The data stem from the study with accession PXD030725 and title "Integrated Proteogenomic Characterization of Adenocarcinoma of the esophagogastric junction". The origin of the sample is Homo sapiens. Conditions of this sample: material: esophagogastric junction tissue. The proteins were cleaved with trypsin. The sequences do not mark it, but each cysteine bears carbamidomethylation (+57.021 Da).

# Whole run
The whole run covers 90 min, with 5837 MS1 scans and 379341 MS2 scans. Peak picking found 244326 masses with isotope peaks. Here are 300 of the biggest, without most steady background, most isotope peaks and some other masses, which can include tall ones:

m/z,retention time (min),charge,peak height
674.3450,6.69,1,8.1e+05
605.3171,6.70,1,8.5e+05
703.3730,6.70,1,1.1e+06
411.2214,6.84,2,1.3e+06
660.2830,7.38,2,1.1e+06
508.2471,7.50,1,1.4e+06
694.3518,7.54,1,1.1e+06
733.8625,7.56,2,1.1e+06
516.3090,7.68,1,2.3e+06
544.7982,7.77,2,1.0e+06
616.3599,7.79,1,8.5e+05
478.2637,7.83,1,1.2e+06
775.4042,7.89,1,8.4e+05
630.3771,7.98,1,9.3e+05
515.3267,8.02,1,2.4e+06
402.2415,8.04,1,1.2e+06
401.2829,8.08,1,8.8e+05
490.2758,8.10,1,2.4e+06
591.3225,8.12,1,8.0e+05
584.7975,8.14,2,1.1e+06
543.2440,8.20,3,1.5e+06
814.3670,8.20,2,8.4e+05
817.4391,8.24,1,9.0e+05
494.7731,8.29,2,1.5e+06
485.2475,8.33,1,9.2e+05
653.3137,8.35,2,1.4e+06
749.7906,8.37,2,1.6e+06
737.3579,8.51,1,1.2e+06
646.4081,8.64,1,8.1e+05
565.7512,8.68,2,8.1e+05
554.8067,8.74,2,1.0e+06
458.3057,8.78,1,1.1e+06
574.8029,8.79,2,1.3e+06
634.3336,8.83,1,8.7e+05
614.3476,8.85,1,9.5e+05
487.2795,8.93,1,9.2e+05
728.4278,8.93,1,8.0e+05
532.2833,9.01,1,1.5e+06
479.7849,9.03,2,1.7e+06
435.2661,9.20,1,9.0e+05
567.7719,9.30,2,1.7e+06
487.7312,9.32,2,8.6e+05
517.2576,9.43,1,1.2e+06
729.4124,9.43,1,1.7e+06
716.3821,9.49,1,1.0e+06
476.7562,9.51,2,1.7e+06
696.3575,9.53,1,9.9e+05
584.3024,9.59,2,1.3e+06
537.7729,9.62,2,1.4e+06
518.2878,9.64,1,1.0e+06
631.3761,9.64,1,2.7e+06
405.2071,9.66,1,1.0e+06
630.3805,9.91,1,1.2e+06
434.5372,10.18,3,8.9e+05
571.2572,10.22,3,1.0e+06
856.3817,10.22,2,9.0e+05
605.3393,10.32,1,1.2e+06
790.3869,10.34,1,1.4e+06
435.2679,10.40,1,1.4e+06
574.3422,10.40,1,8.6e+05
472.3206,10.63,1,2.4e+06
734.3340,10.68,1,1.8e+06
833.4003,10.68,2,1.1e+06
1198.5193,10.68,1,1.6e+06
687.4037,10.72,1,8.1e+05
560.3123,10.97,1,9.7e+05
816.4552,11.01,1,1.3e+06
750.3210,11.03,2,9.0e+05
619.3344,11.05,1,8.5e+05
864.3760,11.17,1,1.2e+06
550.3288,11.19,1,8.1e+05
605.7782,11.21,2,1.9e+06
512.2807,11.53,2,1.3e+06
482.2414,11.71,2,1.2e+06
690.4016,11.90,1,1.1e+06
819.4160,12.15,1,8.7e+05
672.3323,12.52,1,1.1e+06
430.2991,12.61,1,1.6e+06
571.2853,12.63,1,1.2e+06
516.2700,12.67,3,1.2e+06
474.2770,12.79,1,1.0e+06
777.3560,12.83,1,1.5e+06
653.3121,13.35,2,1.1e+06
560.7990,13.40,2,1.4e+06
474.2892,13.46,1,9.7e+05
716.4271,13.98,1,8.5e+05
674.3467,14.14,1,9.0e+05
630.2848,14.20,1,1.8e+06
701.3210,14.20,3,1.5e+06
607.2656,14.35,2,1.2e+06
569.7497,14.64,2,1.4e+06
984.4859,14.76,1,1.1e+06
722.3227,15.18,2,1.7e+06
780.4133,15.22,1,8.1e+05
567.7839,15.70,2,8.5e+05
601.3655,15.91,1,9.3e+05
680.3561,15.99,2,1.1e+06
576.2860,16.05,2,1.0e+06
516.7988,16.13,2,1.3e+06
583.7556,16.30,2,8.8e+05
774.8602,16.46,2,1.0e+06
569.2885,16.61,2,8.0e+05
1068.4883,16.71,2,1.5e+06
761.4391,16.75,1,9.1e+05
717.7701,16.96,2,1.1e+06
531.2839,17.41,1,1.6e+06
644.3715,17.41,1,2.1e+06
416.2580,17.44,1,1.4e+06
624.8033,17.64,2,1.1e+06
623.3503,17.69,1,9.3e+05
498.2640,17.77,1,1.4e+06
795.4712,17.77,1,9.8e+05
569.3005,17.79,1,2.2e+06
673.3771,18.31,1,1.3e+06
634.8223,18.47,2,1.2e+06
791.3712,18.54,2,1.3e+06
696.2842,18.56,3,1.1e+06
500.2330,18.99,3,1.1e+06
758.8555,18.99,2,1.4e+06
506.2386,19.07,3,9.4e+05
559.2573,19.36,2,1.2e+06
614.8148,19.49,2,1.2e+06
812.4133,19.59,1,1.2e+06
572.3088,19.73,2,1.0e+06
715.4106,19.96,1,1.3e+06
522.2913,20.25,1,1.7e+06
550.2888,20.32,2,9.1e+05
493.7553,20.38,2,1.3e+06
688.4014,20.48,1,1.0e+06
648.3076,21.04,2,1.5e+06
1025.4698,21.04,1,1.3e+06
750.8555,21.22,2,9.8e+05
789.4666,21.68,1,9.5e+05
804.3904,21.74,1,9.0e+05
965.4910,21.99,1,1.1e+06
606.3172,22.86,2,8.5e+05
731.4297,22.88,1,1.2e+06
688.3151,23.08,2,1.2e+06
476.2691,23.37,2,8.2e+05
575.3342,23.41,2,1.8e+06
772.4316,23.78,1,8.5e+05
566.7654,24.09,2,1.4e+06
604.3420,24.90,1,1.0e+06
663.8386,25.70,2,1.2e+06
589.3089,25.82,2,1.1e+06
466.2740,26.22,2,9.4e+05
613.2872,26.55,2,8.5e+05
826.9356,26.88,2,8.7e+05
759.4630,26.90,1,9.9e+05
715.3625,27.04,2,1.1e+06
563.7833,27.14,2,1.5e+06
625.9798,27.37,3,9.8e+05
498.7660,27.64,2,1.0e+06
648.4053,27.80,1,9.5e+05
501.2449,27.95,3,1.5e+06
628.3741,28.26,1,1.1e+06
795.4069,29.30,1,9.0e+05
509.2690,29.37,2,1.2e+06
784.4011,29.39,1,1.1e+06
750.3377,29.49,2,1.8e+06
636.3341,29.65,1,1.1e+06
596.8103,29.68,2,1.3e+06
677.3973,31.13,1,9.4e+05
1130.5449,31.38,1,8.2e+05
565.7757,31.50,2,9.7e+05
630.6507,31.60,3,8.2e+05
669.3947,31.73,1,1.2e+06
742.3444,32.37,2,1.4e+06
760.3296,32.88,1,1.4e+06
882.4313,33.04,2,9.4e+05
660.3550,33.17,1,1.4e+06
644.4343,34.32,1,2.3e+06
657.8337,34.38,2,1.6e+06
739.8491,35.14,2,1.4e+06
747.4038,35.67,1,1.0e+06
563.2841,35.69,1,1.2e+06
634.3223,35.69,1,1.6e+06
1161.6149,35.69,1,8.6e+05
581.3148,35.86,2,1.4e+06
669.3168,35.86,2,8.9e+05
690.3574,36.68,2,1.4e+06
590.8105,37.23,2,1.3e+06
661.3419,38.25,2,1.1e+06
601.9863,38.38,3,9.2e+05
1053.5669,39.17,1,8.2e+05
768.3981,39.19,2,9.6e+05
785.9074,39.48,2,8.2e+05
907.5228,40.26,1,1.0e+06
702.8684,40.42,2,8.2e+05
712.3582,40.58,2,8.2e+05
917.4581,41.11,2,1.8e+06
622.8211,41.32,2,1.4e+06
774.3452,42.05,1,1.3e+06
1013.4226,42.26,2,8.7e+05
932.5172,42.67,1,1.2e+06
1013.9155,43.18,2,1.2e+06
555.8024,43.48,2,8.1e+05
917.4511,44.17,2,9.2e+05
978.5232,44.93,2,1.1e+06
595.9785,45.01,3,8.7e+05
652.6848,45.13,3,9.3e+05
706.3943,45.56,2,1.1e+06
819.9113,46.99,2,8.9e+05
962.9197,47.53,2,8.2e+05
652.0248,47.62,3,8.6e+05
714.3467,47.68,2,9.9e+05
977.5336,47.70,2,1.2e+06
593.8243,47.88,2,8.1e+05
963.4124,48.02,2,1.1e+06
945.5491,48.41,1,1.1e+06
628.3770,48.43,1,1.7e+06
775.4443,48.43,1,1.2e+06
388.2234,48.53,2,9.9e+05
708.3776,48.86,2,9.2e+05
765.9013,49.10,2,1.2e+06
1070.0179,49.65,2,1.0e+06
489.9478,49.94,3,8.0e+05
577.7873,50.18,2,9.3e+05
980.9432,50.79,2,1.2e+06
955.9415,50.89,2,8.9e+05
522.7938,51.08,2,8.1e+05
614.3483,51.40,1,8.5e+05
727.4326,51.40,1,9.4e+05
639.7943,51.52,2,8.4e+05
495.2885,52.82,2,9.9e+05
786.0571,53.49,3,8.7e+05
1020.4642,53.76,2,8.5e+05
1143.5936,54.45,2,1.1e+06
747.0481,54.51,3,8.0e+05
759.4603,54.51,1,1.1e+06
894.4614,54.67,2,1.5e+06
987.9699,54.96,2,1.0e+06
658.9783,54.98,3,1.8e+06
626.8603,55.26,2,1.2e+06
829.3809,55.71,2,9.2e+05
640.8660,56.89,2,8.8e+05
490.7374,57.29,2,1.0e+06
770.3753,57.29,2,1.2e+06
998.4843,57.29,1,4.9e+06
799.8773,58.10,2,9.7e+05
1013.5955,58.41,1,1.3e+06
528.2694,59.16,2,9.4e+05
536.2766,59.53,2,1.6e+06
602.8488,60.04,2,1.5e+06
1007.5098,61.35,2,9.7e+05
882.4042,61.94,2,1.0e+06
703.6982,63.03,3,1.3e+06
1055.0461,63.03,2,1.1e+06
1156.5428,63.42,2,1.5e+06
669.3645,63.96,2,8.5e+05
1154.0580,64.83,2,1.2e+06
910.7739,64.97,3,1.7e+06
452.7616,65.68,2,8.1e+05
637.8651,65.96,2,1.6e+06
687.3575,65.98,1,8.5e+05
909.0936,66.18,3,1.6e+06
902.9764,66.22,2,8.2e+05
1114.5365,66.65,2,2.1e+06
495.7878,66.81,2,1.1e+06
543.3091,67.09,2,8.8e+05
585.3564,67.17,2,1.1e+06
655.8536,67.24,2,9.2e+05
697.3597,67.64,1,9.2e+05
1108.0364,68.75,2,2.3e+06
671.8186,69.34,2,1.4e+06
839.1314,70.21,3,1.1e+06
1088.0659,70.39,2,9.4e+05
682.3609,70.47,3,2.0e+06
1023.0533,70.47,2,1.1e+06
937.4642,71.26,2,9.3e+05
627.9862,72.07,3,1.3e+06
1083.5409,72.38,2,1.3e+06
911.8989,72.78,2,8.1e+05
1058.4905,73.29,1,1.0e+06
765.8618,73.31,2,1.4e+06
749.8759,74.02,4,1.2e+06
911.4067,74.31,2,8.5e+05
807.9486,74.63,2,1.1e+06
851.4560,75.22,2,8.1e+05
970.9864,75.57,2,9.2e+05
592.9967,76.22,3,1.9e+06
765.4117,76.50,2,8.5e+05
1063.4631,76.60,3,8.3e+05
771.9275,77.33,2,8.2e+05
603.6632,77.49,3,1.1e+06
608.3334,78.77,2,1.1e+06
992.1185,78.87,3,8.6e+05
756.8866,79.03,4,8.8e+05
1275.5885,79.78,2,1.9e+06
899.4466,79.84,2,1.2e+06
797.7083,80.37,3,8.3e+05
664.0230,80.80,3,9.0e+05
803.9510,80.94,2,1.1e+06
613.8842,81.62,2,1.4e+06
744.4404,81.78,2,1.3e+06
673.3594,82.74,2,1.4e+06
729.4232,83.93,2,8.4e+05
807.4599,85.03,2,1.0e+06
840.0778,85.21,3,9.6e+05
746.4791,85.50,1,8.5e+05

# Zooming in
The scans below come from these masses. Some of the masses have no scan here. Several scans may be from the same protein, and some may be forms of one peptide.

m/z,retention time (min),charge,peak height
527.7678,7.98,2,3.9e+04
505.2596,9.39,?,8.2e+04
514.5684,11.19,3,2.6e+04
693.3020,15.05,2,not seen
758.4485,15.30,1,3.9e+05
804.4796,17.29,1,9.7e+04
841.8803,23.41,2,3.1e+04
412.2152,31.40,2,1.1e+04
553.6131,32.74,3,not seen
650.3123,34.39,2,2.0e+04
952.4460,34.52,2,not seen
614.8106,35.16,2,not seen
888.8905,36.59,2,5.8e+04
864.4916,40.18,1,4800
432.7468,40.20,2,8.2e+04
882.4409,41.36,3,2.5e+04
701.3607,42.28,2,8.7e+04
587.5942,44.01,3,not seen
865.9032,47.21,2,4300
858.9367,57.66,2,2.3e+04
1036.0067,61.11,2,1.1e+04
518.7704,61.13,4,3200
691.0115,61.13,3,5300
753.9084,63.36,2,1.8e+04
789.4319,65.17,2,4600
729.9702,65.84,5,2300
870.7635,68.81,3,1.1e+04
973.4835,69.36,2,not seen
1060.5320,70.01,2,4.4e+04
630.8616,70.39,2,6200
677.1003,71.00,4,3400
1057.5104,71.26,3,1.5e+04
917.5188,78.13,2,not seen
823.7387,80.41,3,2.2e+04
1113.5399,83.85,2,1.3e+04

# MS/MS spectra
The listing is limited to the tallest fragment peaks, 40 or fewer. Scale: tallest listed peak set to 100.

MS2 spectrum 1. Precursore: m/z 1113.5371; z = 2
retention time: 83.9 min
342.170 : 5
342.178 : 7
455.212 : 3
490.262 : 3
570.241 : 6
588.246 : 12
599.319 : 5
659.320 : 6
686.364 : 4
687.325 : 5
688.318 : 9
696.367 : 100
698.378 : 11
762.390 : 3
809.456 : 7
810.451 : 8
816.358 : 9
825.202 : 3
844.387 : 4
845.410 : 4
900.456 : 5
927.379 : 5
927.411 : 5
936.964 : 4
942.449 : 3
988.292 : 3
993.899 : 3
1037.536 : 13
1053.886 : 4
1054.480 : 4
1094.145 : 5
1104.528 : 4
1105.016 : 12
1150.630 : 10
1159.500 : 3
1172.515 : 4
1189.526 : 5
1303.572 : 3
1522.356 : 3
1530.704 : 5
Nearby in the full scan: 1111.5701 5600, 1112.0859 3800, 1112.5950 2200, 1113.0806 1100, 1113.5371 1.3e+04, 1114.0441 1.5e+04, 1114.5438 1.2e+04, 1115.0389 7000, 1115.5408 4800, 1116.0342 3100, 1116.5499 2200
Ions assigned:
  342.178 y3 +SVH
  599.319 y6 +GVT
  696.367 y7 +P
  809.456 y8 +L
  1037.536 y10 +NN
  1150.630 y11 +L
  588.246 b5
  687.325 b6 +V
  816.358 b7 +E
  1189.526 b10 +EML
  1303.572 b11 +N
  1530.704 b13 +NL
  455.212 b4-18
  570.241 b5-18
  927.379 b8-18
  1104.528 precursor-18^2
  1105.016 precursor-17^2
Interpretation: ETIEDVEEMLNNLPGVTSVH (prob. 99%)

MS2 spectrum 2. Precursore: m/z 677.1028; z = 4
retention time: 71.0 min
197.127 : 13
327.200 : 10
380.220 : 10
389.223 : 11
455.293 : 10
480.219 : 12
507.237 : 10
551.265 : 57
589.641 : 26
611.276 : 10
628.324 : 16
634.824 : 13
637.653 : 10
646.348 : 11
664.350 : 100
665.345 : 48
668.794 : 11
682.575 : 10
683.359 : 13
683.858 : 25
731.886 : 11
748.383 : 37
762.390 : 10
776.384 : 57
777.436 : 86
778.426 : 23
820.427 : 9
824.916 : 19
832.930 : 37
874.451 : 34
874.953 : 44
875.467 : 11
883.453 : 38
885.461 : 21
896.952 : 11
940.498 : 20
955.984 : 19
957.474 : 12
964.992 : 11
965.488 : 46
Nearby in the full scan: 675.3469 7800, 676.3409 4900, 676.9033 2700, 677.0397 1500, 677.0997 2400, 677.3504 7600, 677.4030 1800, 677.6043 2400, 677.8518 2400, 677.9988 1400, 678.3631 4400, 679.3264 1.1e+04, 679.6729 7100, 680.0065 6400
Ions assigned:
  551.265 y5
  664.350 y6 +L
  777.436 y7 +L
  389.223 y7^2
  940.498 y8 +Y
  455.293 b4
  683.359 b13^2
  776.384 b15^2 +EG
  832.930 b16^2 +L
  883.453 b17^2 +T
  964.992 b18^2 +Y
  646.348 y6-18
  380.220 y7-18^2
  874.451 b17-18^2
  874.953 b17-17^2
  955.984 b18-18^2
  327.200 LNV internal
Interpretation: KLNVSSDTVQHGVEGLTYLLTESSK (prob. 90%)

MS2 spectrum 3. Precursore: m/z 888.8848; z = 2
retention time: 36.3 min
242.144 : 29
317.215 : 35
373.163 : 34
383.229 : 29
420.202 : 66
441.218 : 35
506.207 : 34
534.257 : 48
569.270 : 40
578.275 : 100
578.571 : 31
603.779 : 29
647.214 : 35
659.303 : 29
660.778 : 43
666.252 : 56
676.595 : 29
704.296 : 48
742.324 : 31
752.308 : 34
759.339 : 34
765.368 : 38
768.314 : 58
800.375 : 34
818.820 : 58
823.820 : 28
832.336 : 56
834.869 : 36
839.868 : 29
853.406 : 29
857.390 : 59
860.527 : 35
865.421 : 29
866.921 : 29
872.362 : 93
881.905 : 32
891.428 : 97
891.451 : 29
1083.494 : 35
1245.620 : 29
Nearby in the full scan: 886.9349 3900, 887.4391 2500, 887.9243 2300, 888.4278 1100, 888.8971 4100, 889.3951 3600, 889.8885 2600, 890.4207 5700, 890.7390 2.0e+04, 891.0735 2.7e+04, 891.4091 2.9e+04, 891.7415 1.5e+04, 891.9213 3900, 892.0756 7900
Ions assigned:
  441.218 y3 +FM[+15.9949]K
  578.275 y4 +H
  1083.494 y8
  768.314 y11^2 +EYC
  534.257 b4
  742.324 b11^2
Interpretation: IQEYCYDNIHFM[+15.9949]K (prob. 99%)

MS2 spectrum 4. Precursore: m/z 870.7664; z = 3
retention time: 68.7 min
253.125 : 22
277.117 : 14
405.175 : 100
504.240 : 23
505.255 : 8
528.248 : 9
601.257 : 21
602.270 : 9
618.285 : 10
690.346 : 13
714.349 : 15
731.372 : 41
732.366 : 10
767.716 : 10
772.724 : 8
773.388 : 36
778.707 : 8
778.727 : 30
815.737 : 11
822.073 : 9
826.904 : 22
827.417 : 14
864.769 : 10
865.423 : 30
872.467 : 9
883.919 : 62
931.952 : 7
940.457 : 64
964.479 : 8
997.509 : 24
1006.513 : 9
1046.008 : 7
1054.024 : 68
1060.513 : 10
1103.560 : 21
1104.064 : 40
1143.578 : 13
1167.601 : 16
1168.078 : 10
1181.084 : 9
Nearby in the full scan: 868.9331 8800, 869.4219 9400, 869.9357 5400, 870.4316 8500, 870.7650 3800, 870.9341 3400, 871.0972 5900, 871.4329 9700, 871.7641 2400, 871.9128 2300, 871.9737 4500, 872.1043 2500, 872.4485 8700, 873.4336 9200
Ions assigned:
  253.125 y2 +PH
  528.248 y4 +FQ
  1006.513 y8
  1143.578 y9 +H
  690.346 y11^2 +VH
  883.919 y15^2
  940.457 y16^2 +L
  1054.024 y18^2 +NL
  1103.560 y19^2 +V
  1167.601 y20^2 +Q
  778.727 y20^3
  277.117 b2 +FE
  405.175 b3 +Q
  504.240 b4 +V
  618.285 b5 +N
  731.372 b6 +L
  931.952 y16-17^2
  601.257 b5-17
  714.349 b6-17
  827.417 b7-17
  864.769 precursor-18^3
  1104.064 y19^2 isotope
Interpretation: FEQVNLLDSNAVHHIIHDFQPH (prob. 99%)

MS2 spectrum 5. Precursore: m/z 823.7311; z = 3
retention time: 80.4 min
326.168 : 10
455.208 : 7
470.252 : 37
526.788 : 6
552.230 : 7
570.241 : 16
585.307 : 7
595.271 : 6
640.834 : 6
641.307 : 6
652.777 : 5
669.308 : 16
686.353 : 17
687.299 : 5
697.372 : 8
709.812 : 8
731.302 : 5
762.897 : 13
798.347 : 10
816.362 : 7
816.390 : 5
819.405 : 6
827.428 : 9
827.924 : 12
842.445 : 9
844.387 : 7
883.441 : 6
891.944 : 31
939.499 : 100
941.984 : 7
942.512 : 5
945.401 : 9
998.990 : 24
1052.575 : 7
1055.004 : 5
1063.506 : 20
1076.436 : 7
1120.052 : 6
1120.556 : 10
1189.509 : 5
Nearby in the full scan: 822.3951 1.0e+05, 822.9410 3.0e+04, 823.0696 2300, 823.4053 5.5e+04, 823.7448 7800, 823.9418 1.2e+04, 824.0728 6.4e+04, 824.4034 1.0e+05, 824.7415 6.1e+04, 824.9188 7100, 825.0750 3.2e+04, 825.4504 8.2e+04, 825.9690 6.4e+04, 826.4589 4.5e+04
Compared with scan 1, the neutral mass is about 243.11 Da heavier. The peaks in common include that scan's b7 and b10. Moved by the same mass: scan 1's y6 to 842.445 (y8 here), y7 to 939.499 (y9 here), y8 to 1052.575 (y10 here).
Ions assigned:
  585.307 y5
  686.353 y6 +T
  842.445 y8 +GV
  939.499 y9 +P
  470.252 y9^2
  1052.575 y10 +L
  526.788 y10^2
  640.834 y12^2 +NN
  697.372 y13^2 +L
  762.897 y14^2 +M
  827.428 y15^2 +E
  891.944 y16^2 +E
  998.990 y18^2 +DV
  1063.506 y19^2 +E
  1120.052 y20^2 +I
  816.362 b7
  945.401 b8 +E
  1076.436 b9 +M
  1189.509 b10 +L
  883.441 y16-17^2
  1055.004 y19-17^2
  326.168 b3-18
  455.208 b4-18
  570.241 b5-18
  669.308 b6-18
  798.347 b7-18
  827.924 y15^2 isotope
  1120.556 y20^2 isotope
Interpretation: ETIEDVEEMLNNLPGVTSVHSR (prob. 99%)

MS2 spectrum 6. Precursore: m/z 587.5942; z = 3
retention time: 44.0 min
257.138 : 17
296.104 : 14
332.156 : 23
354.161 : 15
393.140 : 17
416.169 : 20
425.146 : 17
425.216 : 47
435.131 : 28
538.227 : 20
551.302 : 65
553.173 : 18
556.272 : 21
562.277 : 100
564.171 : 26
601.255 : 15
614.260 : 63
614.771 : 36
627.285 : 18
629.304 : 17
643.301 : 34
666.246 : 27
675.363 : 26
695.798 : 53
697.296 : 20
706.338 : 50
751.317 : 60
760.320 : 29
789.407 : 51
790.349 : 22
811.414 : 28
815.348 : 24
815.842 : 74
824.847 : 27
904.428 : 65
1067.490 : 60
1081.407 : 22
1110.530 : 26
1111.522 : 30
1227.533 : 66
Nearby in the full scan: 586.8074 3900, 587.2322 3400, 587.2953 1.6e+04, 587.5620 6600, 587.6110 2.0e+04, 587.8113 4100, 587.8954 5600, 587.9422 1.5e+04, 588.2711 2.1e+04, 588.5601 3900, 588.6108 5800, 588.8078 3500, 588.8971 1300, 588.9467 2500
Against scan 3, the neutral mass is about 15.99 Da lighter. Shifted by that mass, divided by the ion's charge: scan 3's y3 to 425.216, y4 to 562.277, y8 to 1067.490, y11^2 to 760.320.
Ions assigned:
  425.216 y3 +FMK
  562.277 y4 +H
  675.363 y5 +I
  789.407 y6 +N
  904.428 y7 +D
  1067.490 y8 +Y
  1227.533 y9 +C
  614.260 y9^2
  695.798 y10^2 +Y
  760.320 y11^2 +E
  751.317 y11-18^2
  815.348 y12-18^2
  815.842 y12-17^2
  354.161 b3-17
  393.140 YDN internal
  553.173 CYDN internal
Interpretation: IQEYCYDNIHFMK (prob. 99%)

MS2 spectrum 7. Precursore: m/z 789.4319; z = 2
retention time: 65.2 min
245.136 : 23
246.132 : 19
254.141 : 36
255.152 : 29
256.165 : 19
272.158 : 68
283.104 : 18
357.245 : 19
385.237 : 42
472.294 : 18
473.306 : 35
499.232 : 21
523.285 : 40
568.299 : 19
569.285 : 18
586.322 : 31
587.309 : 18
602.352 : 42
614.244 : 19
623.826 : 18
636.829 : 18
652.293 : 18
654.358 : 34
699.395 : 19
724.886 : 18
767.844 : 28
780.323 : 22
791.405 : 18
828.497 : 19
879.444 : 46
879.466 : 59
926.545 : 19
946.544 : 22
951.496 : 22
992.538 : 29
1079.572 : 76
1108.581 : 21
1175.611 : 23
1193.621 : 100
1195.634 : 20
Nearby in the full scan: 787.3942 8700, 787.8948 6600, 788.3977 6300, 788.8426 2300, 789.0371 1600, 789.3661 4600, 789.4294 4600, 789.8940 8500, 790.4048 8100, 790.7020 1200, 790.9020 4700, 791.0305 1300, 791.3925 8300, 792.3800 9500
Ions assigned:
  473.306 y4
  602.352 y5 +E
  879.466 y7 +YN
  992.538 y8 +L
  1079.572 y9 +S
  1193.621 y10 +N
  272.158 b3 +ASI
  385.237 b4 +L
  586.322 b6 +NS
  699.395 b7 +L
  1175.611 y10-18
  568.299 b6-18
  569.285 b6-17
Interpretation: ASILNSLYNENLVK (prob. 99%)

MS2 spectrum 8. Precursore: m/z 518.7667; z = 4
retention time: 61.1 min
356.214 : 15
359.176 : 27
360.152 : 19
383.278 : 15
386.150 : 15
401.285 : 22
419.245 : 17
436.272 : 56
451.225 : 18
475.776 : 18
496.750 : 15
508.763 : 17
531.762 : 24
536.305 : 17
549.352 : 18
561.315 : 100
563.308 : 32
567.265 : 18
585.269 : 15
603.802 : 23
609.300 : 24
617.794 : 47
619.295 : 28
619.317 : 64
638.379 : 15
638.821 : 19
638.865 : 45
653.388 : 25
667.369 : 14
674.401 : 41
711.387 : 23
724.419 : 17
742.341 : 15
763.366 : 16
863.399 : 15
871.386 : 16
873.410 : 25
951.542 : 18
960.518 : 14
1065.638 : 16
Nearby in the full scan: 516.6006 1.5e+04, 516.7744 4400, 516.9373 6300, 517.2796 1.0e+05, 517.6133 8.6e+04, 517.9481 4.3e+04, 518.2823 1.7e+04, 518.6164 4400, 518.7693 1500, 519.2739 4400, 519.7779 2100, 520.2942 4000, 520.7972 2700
Ions assigned:
  401.285 y3 +LLR
  561.315 y4 +C
  674.401 y5 +L
  863.399 b7
  531.762 b9^2 +QA
  617.794 b11^2 +AT
  609.300 b11-17^2
Interpretation: AQHELHFQAATYLCLLR at M+1 (prob. 90%)

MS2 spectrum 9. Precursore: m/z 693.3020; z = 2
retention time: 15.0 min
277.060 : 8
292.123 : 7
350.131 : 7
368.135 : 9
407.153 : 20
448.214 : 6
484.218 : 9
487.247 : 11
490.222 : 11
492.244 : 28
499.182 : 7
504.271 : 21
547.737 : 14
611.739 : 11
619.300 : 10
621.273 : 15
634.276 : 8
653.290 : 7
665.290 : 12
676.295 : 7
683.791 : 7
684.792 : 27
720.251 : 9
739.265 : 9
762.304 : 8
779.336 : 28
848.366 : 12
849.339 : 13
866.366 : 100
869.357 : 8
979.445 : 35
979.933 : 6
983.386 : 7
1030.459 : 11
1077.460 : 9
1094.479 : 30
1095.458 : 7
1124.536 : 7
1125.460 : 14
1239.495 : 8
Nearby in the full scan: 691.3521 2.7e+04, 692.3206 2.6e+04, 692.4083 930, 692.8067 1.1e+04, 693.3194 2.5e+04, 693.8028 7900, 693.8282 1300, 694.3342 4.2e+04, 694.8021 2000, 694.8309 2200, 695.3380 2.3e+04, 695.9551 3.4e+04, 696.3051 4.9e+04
Ions assigned:
  504.271 y4
  619.300 y5 +D
  779.336 y6 +C
  866.366 y7 +S
  979.445 y8 +I
  490.222 y8^2
  1094.479 y9 +D
  547.737 y9^2
  621.273 y10^2 +F
  292.123 b3 +GSF
  407.153 b4 +D
  1125.460 b10
  1239.495 b11 +N
  487.247 y4-17
  762.304 y6-17
  848.366 y7-18
  849.339 y7-17
  1077.460 y9-17
  611.739 b11-17^2
  684.792 precursor-17^2
  350.131 SFD internal
Interpretation: GSFDISCDKDNK (prob. 99%)

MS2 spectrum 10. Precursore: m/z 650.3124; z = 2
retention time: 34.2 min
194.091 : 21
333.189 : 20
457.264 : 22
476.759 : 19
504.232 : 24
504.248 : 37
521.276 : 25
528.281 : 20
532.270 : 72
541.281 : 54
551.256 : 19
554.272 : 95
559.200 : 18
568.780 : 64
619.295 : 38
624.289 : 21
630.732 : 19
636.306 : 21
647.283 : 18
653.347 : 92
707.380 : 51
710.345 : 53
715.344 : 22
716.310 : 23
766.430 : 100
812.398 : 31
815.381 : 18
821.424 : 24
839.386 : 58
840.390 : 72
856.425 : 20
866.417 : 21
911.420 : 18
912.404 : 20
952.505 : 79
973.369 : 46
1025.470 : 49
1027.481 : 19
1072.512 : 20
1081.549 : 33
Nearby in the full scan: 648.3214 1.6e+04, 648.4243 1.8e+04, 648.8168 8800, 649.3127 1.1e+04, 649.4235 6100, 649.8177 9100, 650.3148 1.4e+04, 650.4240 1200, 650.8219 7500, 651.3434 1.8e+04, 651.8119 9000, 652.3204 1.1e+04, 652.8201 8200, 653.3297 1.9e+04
Ions assigned:
  554.272 y4
  653.347 y5 +V
  766.430 y6 +L
  952.505 y7 +W
  476.759 y7^2
  1081.549 y8 +E
  541.281 y8^2
  647.283 b4
  532.270 y8-18^2
  528.281 EWLV internal
Interpretation: W[+31.9898]EWLVNQHR (prob. 90%)

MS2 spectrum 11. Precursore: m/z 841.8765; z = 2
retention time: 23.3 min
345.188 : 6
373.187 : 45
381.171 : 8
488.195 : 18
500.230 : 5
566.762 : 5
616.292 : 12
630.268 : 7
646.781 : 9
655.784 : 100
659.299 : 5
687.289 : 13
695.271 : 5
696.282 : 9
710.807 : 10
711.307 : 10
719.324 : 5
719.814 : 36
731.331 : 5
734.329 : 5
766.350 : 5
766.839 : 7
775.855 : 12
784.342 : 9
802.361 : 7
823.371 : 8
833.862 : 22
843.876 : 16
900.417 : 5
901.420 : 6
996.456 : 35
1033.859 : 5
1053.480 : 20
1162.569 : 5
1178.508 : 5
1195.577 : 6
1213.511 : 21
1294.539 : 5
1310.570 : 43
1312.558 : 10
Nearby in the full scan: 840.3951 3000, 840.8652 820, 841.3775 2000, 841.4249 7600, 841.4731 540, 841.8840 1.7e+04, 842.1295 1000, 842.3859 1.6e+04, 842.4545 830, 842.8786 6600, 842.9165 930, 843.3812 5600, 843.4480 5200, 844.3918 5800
Ions assigned:
  488.195 y4
  616.292 y5 +K
  731.331 y6 +D
  802.361 y7 +A
  996.456 y9 +PP
  1053.480 y10 +G
  1213.511 y11 +C
  1310.570 y12 +P
  655.784 y12^2
  719.814 y13^2 +Q
  373.187 b3 +MLQ
  630.268 b5 +PC
  687.289 b6 +G
  784.342 b7 +P
  1195.577 b11
  775.855 b14^2 +PEE
  646.781 y12-18^2
  710.807 y13-18^2
  711.307 y13-17^2
  766.350 b7-18
  766.839 b14-18^2
  659.299 a6
Interpretation: MLQPCGPPADKPEEN (prob. 99%)

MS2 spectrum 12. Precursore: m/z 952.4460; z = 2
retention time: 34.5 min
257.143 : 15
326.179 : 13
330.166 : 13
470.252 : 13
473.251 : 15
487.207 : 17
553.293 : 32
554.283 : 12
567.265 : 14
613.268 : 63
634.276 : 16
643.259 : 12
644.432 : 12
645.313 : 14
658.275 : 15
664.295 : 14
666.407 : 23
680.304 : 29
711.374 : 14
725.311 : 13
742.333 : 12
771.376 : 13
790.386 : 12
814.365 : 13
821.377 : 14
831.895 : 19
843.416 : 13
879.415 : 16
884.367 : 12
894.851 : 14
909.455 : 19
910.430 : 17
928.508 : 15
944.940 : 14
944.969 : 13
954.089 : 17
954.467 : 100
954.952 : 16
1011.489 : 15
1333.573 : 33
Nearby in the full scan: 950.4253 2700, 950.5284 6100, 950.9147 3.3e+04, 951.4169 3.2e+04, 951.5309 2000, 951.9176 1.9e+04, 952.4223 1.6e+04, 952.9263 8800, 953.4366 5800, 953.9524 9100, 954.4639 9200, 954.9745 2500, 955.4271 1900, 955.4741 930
Ions assigned:
  613.268 y5
  1333.573 y12
  553.293 b5-18
  554.283 b5-17
  771.376 b7-18
Interpretation: LEQTVSMATTTQPMTQH (prob. 55%) / DVSSLRMMLCTTSQFK (prob. 10%) / something unlisted (prob. 35%)

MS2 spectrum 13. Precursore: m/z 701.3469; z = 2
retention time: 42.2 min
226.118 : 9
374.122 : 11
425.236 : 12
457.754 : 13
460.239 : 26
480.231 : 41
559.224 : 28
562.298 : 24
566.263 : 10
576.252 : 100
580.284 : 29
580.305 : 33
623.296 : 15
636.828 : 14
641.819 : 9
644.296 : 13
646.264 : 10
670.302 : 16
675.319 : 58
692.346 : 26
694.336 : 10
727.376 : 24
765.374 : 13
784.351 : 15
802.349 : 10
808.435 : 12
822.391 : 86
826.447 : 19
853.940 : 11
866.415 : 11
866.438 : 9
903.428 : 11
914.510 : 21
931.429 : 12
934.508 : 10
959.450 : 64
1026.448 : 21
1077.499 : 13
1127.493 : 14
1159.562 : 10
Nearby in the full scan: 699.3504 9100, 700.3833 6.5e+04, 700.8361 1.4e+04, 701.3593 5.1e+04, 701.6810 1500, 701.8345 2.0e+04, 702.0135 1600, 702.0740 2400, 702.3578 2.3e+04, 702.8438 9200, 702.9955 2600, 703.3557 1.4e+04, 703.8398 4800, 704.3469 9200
Ions assigned:
  576.252 y5
  675.319 y6 +V
  822.391 y7 +F
  959.450 y8 +H
  480.231 y8^2
  1159.562 y10 +SI
  580.284 y10^2
  636.828 y11^2 +L
  580.305 b5
  727.376 b6 +F
  826.447 b7 +V
  559.224 y5-17
  425.236 b4-18
  562.298 b5-18
  808.435 b7-18
  692.346 precursor-18^2
Interpretation: ELSIHFVPGSCR (prob. 99%)

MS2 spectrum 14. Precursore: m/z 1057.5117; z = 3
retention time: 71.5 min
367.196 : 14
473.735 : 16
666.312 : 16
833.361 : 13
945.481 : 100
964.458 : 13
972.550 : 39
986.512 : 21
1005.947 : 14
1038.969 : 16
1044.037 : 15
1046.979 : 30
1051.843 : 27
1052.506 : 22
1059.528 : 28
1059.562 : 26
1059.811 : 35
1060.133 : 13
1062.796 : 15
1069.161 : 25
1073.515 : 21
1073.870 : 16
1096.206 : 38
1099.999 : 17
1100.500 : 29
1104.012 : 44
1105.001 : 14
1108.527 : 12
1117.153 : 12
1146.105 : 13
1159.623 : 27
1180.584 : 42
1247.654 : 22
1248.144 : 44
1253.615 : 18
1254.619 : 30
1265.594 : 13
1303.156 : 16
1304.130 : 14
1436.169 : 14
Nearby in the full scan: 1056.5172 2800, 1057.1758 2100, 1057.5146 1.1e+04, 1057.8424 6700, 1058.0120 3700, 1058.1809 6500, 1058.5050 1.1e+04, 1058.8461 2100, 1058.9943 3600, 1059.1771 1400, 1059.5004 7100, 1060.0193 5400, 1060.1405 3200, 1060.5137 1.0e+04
Ions assigned:
  367.196 y3 +YGK
  972.550 y9
  986.512 y17^2
  1253.615 y22^2
  1303.156 y23^2 +V
  1099.999 b19^2
  1051.843 precursor-17^3
  1100.500 b19^2 isotope
Interpretation: ISSDYVFDGTNPPYREEDIPAPLNLYGK (prob. 60%) / something unlisted (prob. 40%)

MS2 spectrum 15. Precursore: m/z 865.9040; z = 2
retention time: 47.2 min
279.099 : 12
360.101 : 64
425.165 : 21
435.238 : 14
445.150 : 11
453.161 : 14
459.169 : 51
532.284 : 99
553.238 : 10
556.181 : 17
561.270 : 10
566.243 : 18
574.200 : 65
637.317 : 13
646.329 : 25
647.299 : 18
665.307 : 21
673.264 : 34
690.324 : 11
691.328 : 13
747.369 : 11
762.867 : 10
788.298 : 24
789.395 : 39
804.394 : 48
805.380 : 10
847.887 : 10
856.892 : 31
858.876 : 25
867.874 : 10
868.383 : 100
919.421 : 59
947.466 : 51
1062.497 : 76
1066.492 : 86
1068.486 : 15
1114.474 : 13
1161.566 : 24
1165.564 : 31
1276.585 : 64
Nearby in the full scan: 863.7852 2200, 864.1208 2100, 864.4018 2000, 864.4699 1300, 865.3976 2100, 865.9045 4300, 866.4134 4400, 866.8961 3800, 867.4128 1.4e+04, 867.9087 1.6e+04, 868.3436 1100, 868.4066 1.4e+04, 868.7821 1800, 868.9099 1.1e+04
Ions assigned:
  435.238 y3 +PYR
  532.284 y4 +P
  646.329 y5 +N
  747.369 y6 +T
  804.394 y7 +G
  919.421 y8 +D
  1066.492 y9 +F
  1165.564 y10 +V
  566.243 b5
  665.307 b6 +V
  647.299 b6-18
  637.317 a6
  856.892 precursor-18^2
  453.161 SSDY internal
Interpretation: ISSDYVFDGTNPPYR (prob. 99%)

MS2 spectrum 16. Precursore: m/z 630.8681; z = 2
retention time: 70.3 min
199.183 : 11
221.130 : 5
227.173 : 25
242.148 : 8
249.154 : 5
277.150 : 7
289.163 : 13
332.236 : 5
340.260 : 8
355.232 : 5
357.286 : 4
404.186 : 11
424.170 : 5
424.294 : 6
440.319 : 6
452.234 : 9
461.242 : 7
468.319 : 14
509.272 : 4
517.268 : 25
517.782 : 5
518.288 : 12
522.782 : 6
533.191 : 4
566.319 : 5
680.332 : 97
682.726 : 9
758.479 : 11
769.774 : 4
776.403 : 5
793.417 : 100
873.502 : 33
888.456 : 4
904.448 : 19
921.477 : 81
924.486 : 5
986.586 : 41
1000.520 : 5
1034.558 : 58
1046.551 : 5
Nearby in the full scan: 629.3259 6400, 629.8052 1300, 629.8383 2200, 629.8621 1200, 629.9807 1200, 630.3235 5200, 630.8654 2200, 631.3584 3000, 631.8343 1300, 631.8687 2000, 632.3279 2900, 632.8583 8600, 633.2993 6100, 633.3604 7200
Ions assigned:
  289.163 y2 +NR
  404.186 y3 +D
  517.268 y4 +L
  680.332 y5 +Y
  793.417 y6 +L
  921.477 y7 +Q
  461.242 y7^2
  1034.558 y8 +L
  517.782 y8^2
  227.173 b2 +LL
  340.260 b3 +L
  468.319 b4 +Q
  904.448 y7-17
  452.234 y7-18^2
  509.272 y8-17^2
  199.183 a2
  440.319 a4
  242.148 LQ internal
  355.232 LLQ internal
Interpretation: LLLQLYLDNR (prob. 99%)

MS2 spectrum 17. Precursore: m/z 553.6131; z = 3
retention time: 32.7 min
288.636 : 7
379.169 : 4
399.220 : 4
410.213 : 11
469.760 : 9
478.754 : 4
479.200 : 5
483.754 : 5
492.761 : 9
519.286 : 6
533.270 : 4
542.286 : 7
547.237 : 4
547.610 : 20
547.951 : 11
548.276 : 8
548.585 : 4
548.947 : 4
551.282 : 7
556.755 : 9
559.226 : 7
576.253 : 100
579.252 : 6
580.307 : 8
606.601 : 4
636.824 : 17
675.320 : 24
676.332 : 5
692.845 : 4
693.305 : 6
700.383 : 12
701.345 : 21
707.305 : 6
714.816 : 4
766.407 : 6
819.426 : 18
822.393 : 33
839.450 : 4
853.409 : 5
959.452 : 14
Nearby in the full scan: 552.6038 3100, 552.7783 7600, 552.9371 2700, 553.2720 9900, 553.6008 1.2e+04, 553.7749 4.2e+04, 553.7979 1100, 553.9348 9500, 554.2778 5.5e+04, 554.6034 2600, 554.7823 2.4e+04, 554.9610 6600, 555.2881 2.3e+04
Compared with scan 13, the neutral mass is about 257.14 Da heavier. The peaks in common include scan 13's y5, y6, y7, y8 and y11^2.
Ions assigned:
  479.200 y4
  576.253 y5 +P
  288.636 y5^2
  675.320 y6 +V
  822.393 y7 +F
  959.452 y8 +H
  636.824 y11^2 +LSI
  701.345 y12^2 +E
  700.383 b6
  492.761 b8^2 +HF
  542.286 b9^2 +V
  559.226 y5-17
  692.845 y12-17^2
  819.426 b7-18
  410.213 b7-18^2
  483.754 b8-18^2
  547.610 precursor-18^3
Interpretation: EKELSIHFVPGSCR (prob. 99%)

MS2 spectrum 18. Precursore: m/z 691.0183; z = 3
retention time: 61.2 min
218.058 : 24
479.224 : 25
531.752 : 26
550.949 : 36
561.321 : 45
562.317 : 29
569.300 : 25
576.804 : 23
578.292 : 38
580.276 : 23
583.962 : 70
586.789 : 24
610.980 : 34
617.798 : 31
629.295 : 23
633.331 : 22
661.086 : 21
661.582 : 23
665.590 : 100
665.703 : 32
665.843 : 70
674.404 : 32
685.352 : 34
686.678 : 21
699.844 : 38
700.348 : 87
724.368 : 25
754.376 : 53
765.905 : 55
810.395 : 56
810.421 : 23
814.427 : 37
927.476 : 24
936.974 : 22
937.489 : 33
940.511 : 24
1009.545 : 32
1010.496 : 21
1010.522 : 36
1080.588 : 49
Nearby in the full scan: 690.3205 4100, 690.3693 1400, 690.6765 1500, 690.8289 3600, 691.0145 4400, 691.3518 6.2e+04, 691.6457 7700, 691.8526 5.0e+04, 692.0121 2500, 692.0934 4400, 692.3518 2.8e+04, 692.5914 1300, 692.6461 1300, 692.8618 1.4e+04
Ions assigned:
  561.321 y4
  674.404 y5 +L
  1009.545 y8 +ATY
  1080.588 y9 +A
  531.752 b9^2
  617.798 b11^2 +AT
  927.476 y15-18^2
  685.352 precursor-17^3
Interpretation: AQHELHFQAATYLCLLR (prob. 90%)

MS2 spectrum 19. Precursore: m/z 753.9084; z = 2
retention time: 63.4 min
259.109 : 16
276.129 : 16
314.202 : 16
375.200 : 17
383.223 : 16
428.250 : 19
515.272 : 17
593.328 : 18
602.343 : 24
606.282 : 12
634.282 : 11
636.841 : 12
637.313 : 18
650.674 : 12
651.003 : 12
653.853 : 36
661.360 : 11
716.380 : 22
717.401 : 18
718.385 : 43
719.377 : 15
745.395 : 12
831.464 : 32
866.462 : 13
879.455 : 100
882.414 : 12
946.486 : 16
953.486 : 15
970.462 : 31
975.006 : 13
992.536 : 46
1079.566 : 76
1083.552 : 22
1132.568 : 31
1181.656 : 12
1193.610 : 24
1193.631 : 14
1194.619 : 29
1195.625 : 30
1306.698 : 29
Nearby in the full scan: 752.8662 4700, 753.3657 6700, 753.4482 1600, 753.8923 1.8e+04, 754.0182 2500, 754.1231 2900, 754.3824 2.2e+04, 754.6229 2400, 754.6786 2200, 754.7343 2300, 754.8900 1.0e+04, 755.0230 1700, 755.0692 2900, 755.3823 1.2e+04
Against scan 7, this peptide measures about 71.05 Da lighter. The peaks in common include that scan's y5, y7, y8, y9 and y10. Moved by the same mass: scan 7's b6 to 515.272 (b5 here).
Ions assigned:
  602.343 y5
  716.380 y6 +N
  879.455 y7 +Y
  992.536 y8 +L
  1079.566 y9 +S
  1193.610 y10 +N
  1306.698 y11 +L
  653.853 y11^2
  314.202 b3 +SIL
  428.250 b4 +N
  515.272 b5 +S
  745.395 precursor-17^2
  1194.619 y10 isotope
  1195.625 y10 2nd isotope
Interpretation: SILNSLYNENLVK (prob. 99%)

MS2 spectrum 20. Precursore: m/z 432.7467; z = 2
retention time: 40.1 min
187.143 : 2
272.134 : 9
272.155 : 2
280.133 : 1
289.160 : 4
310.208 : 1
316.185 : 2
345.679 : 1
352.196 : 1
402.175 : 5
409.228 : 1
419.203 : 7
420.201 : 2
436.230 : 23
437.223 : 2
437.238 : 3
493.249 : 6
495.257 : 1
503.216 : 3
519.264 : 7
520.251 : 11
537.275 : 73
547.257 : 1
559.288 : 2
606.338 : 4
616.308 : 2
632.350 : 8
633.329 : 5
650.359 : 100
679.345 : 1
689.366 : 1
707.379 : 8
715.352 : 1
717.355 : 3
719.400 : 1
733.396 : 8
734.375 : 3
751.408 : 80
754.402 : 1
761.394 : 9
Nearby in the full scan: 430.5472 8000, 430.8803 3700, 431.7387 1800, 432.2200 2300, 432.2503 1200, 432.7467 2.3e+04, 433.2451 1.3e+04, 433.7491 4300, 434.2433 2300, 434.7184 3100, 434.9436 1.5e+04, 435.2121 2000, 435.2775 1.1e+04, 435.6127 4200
Ions assigned:
  289.160 y2 +NR
  436.230 y3 +F
  537.275 y4 +T
  650.359 y5 +L
  751.408 y6 +T
  272.134 y2-17
  419.203 y3-17
  519.264 y4-18
  520.251 y4-17
  632.350 y5-18
  633.329 y5-17
  733.396 y6-18
  734.375 y6-17
  310.208 b3-18
  187.143 a2
  316.185 TLT internal
Interpretation: LTLTFNR (prob. 95%)

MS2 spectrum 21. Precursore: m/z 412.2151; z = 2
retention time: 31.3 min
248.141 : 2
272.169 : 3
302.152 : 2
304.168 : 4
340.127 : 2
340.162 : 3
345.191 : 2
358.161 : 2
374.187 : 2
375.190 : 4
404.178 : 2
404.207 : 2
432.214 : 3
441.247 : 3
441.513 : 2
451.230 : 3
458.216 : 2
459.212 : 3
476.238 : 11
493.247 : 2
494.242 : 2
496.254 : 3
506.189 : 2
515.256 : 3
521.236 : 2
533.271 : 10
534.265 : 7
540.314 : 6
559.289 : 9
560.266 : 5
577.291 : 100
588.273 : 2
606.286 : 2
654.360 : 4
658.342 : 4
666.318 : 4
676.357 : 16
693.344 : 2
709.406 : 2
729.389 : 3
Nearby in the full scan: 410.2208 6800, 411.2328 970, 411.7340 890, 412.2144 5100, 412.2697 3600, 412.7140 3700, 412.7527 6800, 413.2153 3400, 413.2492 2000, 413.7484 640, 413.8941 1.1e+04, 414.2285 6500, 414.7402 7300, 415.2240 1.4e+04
Ions assigned: -
Interpretation: none found

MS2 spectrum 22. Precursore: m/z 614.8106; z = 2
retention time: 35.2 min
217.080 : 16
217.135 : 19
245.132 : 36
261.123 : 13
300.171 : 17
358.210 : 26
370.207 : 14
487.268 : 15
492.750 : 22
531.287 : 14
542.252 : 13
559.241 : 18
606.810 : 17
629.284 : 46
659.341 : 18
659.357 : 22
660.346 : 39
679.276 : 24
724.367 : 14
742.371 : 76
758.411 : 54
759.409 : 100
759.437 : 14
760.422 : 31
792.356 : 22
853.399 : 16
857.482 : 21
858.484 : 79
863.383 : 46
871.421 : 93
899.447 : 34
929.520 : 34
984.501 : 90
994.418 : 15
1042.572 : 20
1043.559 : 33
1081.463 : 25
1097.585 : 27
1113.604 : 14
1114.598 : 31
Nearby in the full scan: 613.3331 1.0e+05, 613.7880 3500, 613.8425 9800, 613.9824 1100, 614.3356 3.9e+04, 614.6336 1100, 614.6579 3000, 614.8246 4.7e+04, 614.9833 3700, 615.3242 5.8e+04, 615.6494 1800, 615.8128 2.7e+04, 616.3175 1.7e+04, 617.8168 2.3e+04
Ions assigned:
  542.252 y4
  629.284 y5 +S
  742.371 y6 +L
  871.421 y7 +E
  984.501 y8 +L
  492.750 y8^2
  1097.585 y9 +L
  245.132 b2 +ML
  358.210 b3 +L
  724.367 y6-18
  853.399 y7-18
  217.135 a2
Interpretation: MLLELSEEHK (prob. 99%)
Looks chimeric with: IANAVVQNLER, charge 2, m/z 613.84; its peaks: b4 370.207, y4 531.287, y5 659.341, y6 758.411, y7 857.482, y10 1113.604

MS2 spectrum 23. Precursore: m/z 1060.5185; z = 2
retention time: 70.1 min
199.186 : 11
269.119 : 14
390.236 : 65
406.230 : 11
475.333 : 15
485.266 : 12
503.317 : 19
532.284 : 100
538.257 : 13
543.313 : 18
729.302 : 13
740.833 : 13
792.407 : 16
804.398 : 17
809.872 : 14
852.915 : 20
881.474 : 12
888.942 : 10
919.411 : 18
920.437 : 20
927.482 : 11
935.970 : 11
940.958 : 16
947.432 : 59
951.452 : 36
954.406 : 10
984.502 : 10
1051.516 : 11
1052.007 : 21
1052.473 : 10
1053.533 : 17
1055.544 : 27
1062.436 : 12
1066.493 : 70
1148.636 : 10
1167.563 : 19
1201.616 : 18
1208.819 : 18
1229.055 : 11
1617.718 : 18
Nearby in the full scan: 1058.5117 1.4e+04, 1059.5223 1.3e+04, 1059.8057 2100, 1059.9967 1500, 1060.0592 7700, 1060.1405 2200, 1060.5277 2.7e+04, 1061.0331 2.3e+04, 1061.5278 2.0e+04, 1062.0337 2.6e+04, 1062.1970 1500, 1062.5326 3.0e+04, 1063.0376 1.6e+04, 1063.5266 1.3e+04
Against scan 15, the neutral mass is about 389.23 Da heavier. Shared peaks include scan 15's y4, y7, y8 and y9.
Ions assigned:
  532.284 y4
  804.398 y7 +GTN
  919.411 y8 +D
  1066.493 y9 +F
  1617.718 y14
  947.432 y16^2 +YI
  390.236 b3 +LIY
  503.317 b4 +I
  792.407 b7 +SSD
  1201.616 b10 +YVF
  1051.516 precursor-18^2
  1052.007 precursor-17^2
Interpretation: LIYISSDYVFDGTNPPYR (prob. 90%)

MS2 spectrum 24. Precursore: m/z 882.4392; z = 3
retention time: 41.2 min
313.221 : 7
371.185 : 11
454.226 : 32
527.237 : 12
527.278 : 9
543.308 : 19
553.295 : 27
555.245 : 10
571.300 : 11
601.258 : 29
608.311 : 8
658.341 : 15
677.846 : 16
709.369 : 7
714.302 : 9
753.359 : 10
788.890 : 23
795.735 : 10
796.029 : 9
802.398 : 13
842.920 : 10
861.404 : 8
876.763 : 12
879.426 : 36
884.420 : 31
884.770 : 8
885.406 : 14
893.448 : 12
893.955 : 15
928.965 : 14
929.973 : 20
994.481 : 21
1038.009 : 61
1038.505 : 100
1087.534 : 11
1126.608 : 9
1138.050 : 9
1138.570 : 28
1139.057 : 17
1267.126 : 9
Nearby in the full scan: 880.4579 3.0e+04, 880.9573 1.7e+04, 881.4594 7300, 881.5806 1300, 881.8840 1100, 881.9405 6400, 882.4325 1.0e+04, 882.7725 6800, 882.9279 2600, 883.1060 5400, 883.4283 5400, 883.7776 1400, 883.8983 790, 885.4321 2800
Ions assigned:
  1126.608 y9
  677.846 y11^2 +PM
  842.920 y14^2 +TTQ
  893.448 y15^2 +T
  928.965 y16^2 +A
  994.481 y17^2 +M
  1038.009 y18^2 +S
  1087.534 y19^2 +V
  1138.050 y20^2 +T
  371.185 b3 +LEQ
  571.300 b5 +TV
  658.341 b6 +S
  454.226 b4-18
  553.295 b5-18
  543.308 a5
  876.763 precursor-17^3
  893.955 y15^2 isotope
  1038.505 y18^2 isotope
Interpretation: LEQTVSMATTTQPMTQHLHVTYK (prob. 90%)

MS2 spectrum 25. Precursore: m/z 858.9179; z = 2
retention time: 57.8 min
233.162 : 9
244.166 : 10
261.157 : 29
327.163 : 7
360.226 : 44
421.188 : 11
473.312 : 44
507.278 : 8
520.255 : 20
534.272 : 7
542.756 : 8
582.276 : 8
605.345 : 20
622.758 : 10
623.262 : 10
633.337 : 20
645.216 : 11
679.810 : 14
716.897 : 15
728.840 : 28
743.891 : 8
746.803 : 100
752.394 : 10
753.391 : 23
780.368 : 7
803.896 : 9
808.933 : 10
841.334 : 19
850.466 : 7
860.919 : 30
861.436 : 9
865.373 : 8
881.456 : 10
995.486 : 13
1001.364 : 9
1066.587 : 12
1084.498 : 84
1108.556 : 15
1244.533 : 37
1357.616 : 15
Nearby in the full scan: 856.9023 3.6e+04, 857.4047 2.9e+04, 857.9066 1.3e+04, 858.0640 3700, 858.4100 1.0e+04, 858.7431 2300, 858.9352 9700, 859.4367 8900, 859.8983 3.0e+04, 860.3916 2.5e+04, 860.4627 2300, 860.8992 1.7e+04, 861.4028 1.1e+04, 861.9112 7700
Ions assigned:
  244.166 y2 +PK
  1084.498 y9
  542.756 y9^2
  1244.533 y10 +C
  622.758 y10^2
  1357.616 y11 +L
  728.840 y12^2 +V
  261.157 b2 +FL
  360.226 b3 +V
  473.312 b4 +L
  633.337 b5 +C
  421.188 y7-17^2
  233.162 a2
  605.345 a5
  645.216 PECEE internal
  623.262 y10^2 isotope
Interpretation: FLVLCPECEEPVPK (prob. 90%)

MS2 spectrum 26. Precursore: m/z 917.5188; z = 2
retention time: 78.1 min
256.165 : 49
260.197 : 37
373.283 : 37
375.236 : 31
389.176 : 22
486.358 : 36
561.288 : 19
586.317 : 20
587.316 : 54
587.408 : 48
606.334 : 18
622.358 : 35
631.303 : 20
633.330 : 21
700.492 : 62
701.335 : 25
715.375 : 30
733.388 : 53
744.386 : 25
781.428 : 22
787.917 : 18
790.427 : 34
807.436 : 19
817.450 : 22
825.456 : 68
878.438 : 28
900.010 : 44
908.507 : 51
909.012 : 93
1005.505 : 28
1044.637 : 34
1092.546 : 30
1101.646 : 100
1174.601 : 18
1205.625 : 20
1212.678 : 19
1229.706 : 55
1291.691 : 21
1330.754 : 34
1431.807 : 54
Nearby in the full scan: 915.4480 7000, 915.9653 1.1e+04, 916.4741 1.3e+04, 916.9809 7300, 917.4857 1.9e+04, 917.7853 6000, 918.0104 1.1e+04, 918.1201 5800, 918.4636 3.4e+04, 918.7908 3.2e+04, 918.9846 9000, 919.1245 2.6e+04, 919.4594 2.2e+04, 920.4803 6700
Ions assigned:
  260.197 y2 +LK
  373.283 y3 +L
  486.358 y4 +L
  587.408 y5 +T
  700.492 y6 +L
  1044.637 y9 +QSE
  1101.646 y10 +G
  1229.706 y11 +Q
  1330.754 y12 +T
  1431.807 y13 +T
  825.456 y15^2 +AF
  256.165 b3 +LAA
  733.388 b7
  1005.505 b10 +GQS
  1212.678 y11-17
  781.428 y14-17^2
  587.316 b6-18
  715.375 b7-18
  908.507 precursor-18^2
  909.012 precursor-17^2
Interpretation: LAAFTTQGQSELTLLLK (prob. 99%)

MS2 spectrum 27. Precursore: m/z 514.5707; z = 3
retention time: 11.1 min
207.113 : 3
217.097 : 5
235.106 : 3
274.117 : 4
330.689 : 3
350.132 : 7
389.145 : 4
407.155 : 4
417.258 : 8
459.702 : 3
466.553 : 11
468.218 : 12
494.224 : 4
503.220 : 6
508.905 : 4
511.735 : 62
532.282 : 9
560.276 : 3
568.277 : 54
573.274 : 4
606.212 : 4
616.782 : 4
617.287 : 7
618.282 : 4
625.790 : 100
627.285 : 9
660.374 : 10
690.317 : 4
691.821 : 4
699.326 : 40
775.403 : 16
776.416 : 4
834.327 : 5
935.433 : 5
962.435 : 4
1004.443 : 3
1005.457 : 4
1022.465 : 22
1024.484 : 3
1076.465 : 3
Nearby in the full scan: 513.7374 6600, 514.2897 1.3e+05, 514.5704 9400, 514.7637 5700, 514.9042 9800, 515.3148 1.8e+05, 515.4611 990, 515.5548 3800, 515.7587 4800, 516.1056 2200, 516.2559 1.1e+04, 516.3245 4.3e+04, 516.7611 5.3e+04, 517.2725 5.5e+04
Compared with scan 9, the neutral mass is about 156.10 Da heavier. Shared peaks include scan 9's b4. Moved by the same mass, divided by the ion's charge: scan 9's y4 to 660.374 (y5 here), y5 to 775.403 (y6 here), y6 to 935.433 (y7 here), y7 to 1022.465 (y8 here), y8^2 to 568.277 (y9^2 here).
Ions assigned:
  417.258 y3 +NKR
  532.282 y4 +D
  660.374 y5 +K
  330.689 y5^2
  775.403 y6 +D
  935.433 y7 +C
  468.218 y7^2
  1022.465 y8 +S
  511.735 y8^2
  568.277 y9^2 +I
  625.790 y10^2 +D
  699.326 y11^2 +F
  466.553 y11^3
  407.155 b4
  459.702 y7-17^2
  503.220 y8-17^2
  616.782 y10-18^2
  690.317 y11-18^2
  274.117 b3-18
  389.145 b4-18
  207.113 SF-28 internal
  217.097 SF-18 internal
  235.106 SF internal
  350.132 SFD internal
Interpretation: GSFDISCDKDNKR (prob. 99%)

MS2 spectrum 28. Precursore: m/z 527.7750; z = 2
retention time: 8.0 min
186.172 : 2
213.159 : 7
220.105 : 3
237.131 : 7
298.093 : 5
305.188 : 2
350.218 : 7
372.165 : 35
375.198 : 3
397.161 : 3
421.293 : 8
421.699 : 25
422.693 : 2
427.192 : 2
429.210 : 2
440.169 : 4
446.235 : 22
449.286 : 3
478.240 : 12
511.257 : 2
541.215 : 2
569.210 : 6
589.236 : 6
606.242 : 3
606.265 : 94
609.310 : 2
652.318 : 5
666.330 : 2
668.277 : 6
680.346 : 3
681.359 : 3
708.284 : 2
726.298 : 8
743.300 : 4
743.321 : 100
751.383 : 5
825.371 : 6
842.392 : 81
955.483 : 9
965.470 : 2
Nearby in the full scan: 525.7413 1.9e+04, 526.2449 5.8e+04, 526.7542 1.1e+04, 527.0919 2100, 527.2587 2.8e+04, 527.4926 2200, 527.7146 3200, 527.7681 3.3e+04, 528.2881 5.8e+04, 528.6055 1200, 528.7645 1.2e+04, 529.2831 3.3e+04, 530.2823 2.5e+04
Ions assigned:
  375.198 y3 +AER
  446.235 y4 +A
  606.265 y5 +C
  743.321 y6 +H
  372.165 y6^2
  842.392 y7 +V
  421.699 y7^2
  955.483 y8 +I
  478.240 y8^2
  213.159 b2 +VI
  449.286 b4 +VH
  609.310 b5 +C
  680.346 b6 +A
  751.383 b7 +A
  429.210 y4-17
  589.236 y5-17
  726.298 y6-17
  825.371 y7-17
  421.293 a4
  350.218 IVH internal
  397.161 VHC internal
  440.169 HCAA internal
Interpretation: VIVHCAAER (prob. 99%)

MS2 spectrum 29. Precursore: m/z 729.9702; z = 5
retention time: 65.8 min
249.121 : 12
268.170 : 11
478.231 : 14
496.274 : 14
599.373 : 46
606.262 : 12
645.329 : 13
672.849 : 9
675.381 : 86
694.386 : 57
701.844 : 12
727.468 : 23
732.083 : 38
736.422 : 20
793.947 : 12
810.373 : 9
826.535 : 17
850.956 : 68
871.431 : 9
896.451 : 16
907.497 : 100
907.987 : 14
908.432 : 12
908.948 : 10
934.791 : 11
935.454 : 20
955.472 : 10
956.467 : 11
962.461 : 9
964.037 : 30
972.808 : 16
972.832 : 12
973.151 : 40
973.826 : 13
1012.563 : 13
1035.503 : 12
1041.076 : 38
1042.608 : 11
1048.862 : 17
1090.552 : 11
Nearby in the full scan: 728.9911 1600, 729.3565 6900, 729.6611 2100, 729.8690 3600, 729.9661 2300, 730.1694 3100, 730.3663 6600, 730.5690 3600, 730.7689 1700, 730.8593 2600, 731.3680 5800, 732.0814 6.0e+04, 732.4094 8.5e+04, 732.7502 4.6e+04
Ions assigned:
  606.262 y5
  955.472 y8 +IVH
  908.432 y15^2
  896.451 y23^3
  934.791 y24^3 +D
  956.467 y16-17^2
  249.121 a2
Interpretation: FEQVNLLDSNAVHHIIHDFQPHVIVHCAAER (prob. 60%) / something unlisted (prob. 40%)

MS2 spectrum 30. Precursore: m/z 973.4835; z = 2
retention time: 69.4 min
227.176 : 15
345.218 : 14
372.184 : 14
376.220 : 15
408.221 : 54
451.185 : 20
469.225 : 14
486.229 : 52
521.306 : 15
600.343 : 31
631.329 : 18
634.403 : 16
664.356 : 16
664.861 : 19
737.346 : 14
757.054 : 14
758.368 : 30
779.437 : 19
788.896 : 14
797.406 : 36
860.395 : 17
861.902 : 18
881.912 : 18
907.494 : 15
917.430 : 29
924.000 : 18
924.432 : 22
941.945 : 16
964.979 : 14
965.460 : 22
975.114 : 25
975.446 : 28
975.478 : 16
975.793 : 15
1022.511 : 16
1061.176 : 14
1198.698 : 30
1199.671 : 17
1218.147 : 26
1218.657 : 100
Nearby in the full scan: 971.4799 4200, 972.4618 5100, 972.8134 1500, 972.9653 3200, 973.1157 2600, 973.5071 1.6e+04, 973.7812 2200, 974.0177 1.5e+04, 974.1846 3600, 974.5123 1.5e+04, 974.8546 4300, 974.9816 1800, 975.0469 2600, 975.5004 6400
Ions assigned:
  408.221 y3 +FNK
  521.306 y4 +I
  634.403 y5 +I
  907.494 y8 +EGS
  1022.511 y9 +D
  860.395 y15^2
  227.176 b2 +LL
  924.432 b8
  964.979 precursor-17^2
Interpretation: LLNSGYEFDEGSIIFNK (prob. 75%) / something unlisted (prob. 25%)

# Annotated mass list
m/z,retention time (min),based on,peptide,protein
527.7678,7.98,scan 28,VIVHCAAER,MAT2B
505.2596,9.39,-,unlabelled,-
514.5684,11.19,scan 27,GSFDISCDKDNKR,CAMP
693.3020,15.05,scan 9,GSFDISCDKDNK,CAMP
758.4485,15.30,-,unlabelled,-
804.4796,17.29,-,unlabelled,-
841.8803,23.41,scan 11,MLQPCGPPADKPEEN,SF3B5
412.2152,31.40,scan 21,unlabelled,-
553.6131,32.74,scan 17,EKELSIHFVPGSCR,MAT2B
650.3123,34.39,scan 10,W[+31.9898]EWLVNQHR,SF3B5
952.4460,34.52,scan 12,LEQTVSMATTTQPMTQH (uncertain),"THAP4, if the peptide is right"
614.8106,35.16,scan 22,MLLELSEEHK,COMMD2
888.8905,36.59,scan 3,IQEYCYDNIHFM[+15.9949]K,BZW1
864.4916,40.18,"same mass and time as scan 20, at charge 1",LTLTFNR,ATP5F1C
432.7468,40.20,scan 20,LTLTFNR,ATP5F1C
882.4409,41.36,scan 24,LEQTVSMATTTQPMTQHLHVTYK,THAP4
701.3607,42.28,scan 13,ELSIHFVPGSCR,MAT2B
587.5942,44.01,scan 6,IQEYCYDNIHFMK,BZW1
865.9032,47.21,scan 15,ISSDYVFDGTNPPYR,MAT2B
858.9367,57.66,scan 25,FLVLCPECEEPVPK,XAF1
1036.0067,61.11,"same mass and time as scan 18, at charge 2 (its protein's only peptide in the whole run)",AQHELHFQAATYLCLLR,FMC1 (rests on one peptide)
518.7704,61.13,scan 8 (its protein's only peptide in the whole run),AQHELHFQAATYLCLLR at M+1,FMC1 (rests on one peptide)
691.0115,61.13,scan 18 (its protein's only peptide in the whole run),AQHELHFQAATYLCLLR,FMC1 (rests on one peptide)
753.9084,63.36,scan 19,SILNSLYNENLVK,BZW1
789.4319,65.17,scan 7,ASILNSLYNENLVK,BZW1
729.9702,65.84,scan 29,FEQVNLLDSNAVHHIIHDFQPHVIVHCAAER (uncertain),"MAT2B, if the peptide is right"
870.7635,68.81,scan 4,FEQVNLLDSNAVHHIIHDFQPH,MAT2B
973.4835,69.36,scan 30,LLNSGYEFDEGSIIFNK (uncertain),"ATP5F1C, if the peptide is right"
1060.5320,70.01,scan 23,LIYISSDYVFDGTNPPYR,MAT2B
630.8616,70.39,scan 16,LLLQLYLDNR,COMMD2
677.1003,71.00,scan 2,KLNVSSDTVQHGVEGLTYLLTESSK,COMMD2
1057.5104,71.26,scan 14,ISSDYVFDGTNPPYREEDIPAPLNLYGK (uncertain),"MAT2B, if the peptide is right"
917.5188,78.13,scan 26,LAAFTTQGQSELTLLLK,BZW1
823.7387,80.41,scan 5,ETIEDVEEMLNNLPGVTSVHSR,PSMD13
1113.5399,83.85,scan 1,ETIEDVEEMLNNLPGVTSVH,PSMD13

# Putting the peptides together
- Scans 1 and 5: 2 peptides of 26S proteasome non-ATPase regulatory subunit 13 (PSMD13, Q9UNM6). These scans cover residues 133-154 of its 376 residues.
- Scans 2, 16 and 22: 3 peptides of COMM domain-containing protein 2 (COMMD2, Q86X83). These scans cover residues 1-10, 50-74 and 98-107 of its 199 residues.
- Scans 3, 6, 7, 19 and 26: 4 peptides of eIF5-mimic protein 2 (BZW1, Q7L1Q6). These scans cover residues 165-178 and 328-357 of its 419 residues.
- Scans 4, 13, 15, 17, 23 and 28: 6 peptides of Methionine adenosyltransferase 2 subunit beta (MAT2B, Q9NZL9). These scans cover residues 5-18, 67-97 and 131-148 of its 334 residues. Scans 14 and 29 may belong here too.
- Scans 9 and 27: 2 peptides of Cathelicidin antimicrobial peptide (CAMP, P49913). These scans cover residues 119-131 of its 170 residues.
- Scans 10 and 11: 2 peptides of Splicing factor 3B subunit 5 (SF3B5, Q9BWJ5). These scans cover residues 29-37 and 72-86 of its 86 residues.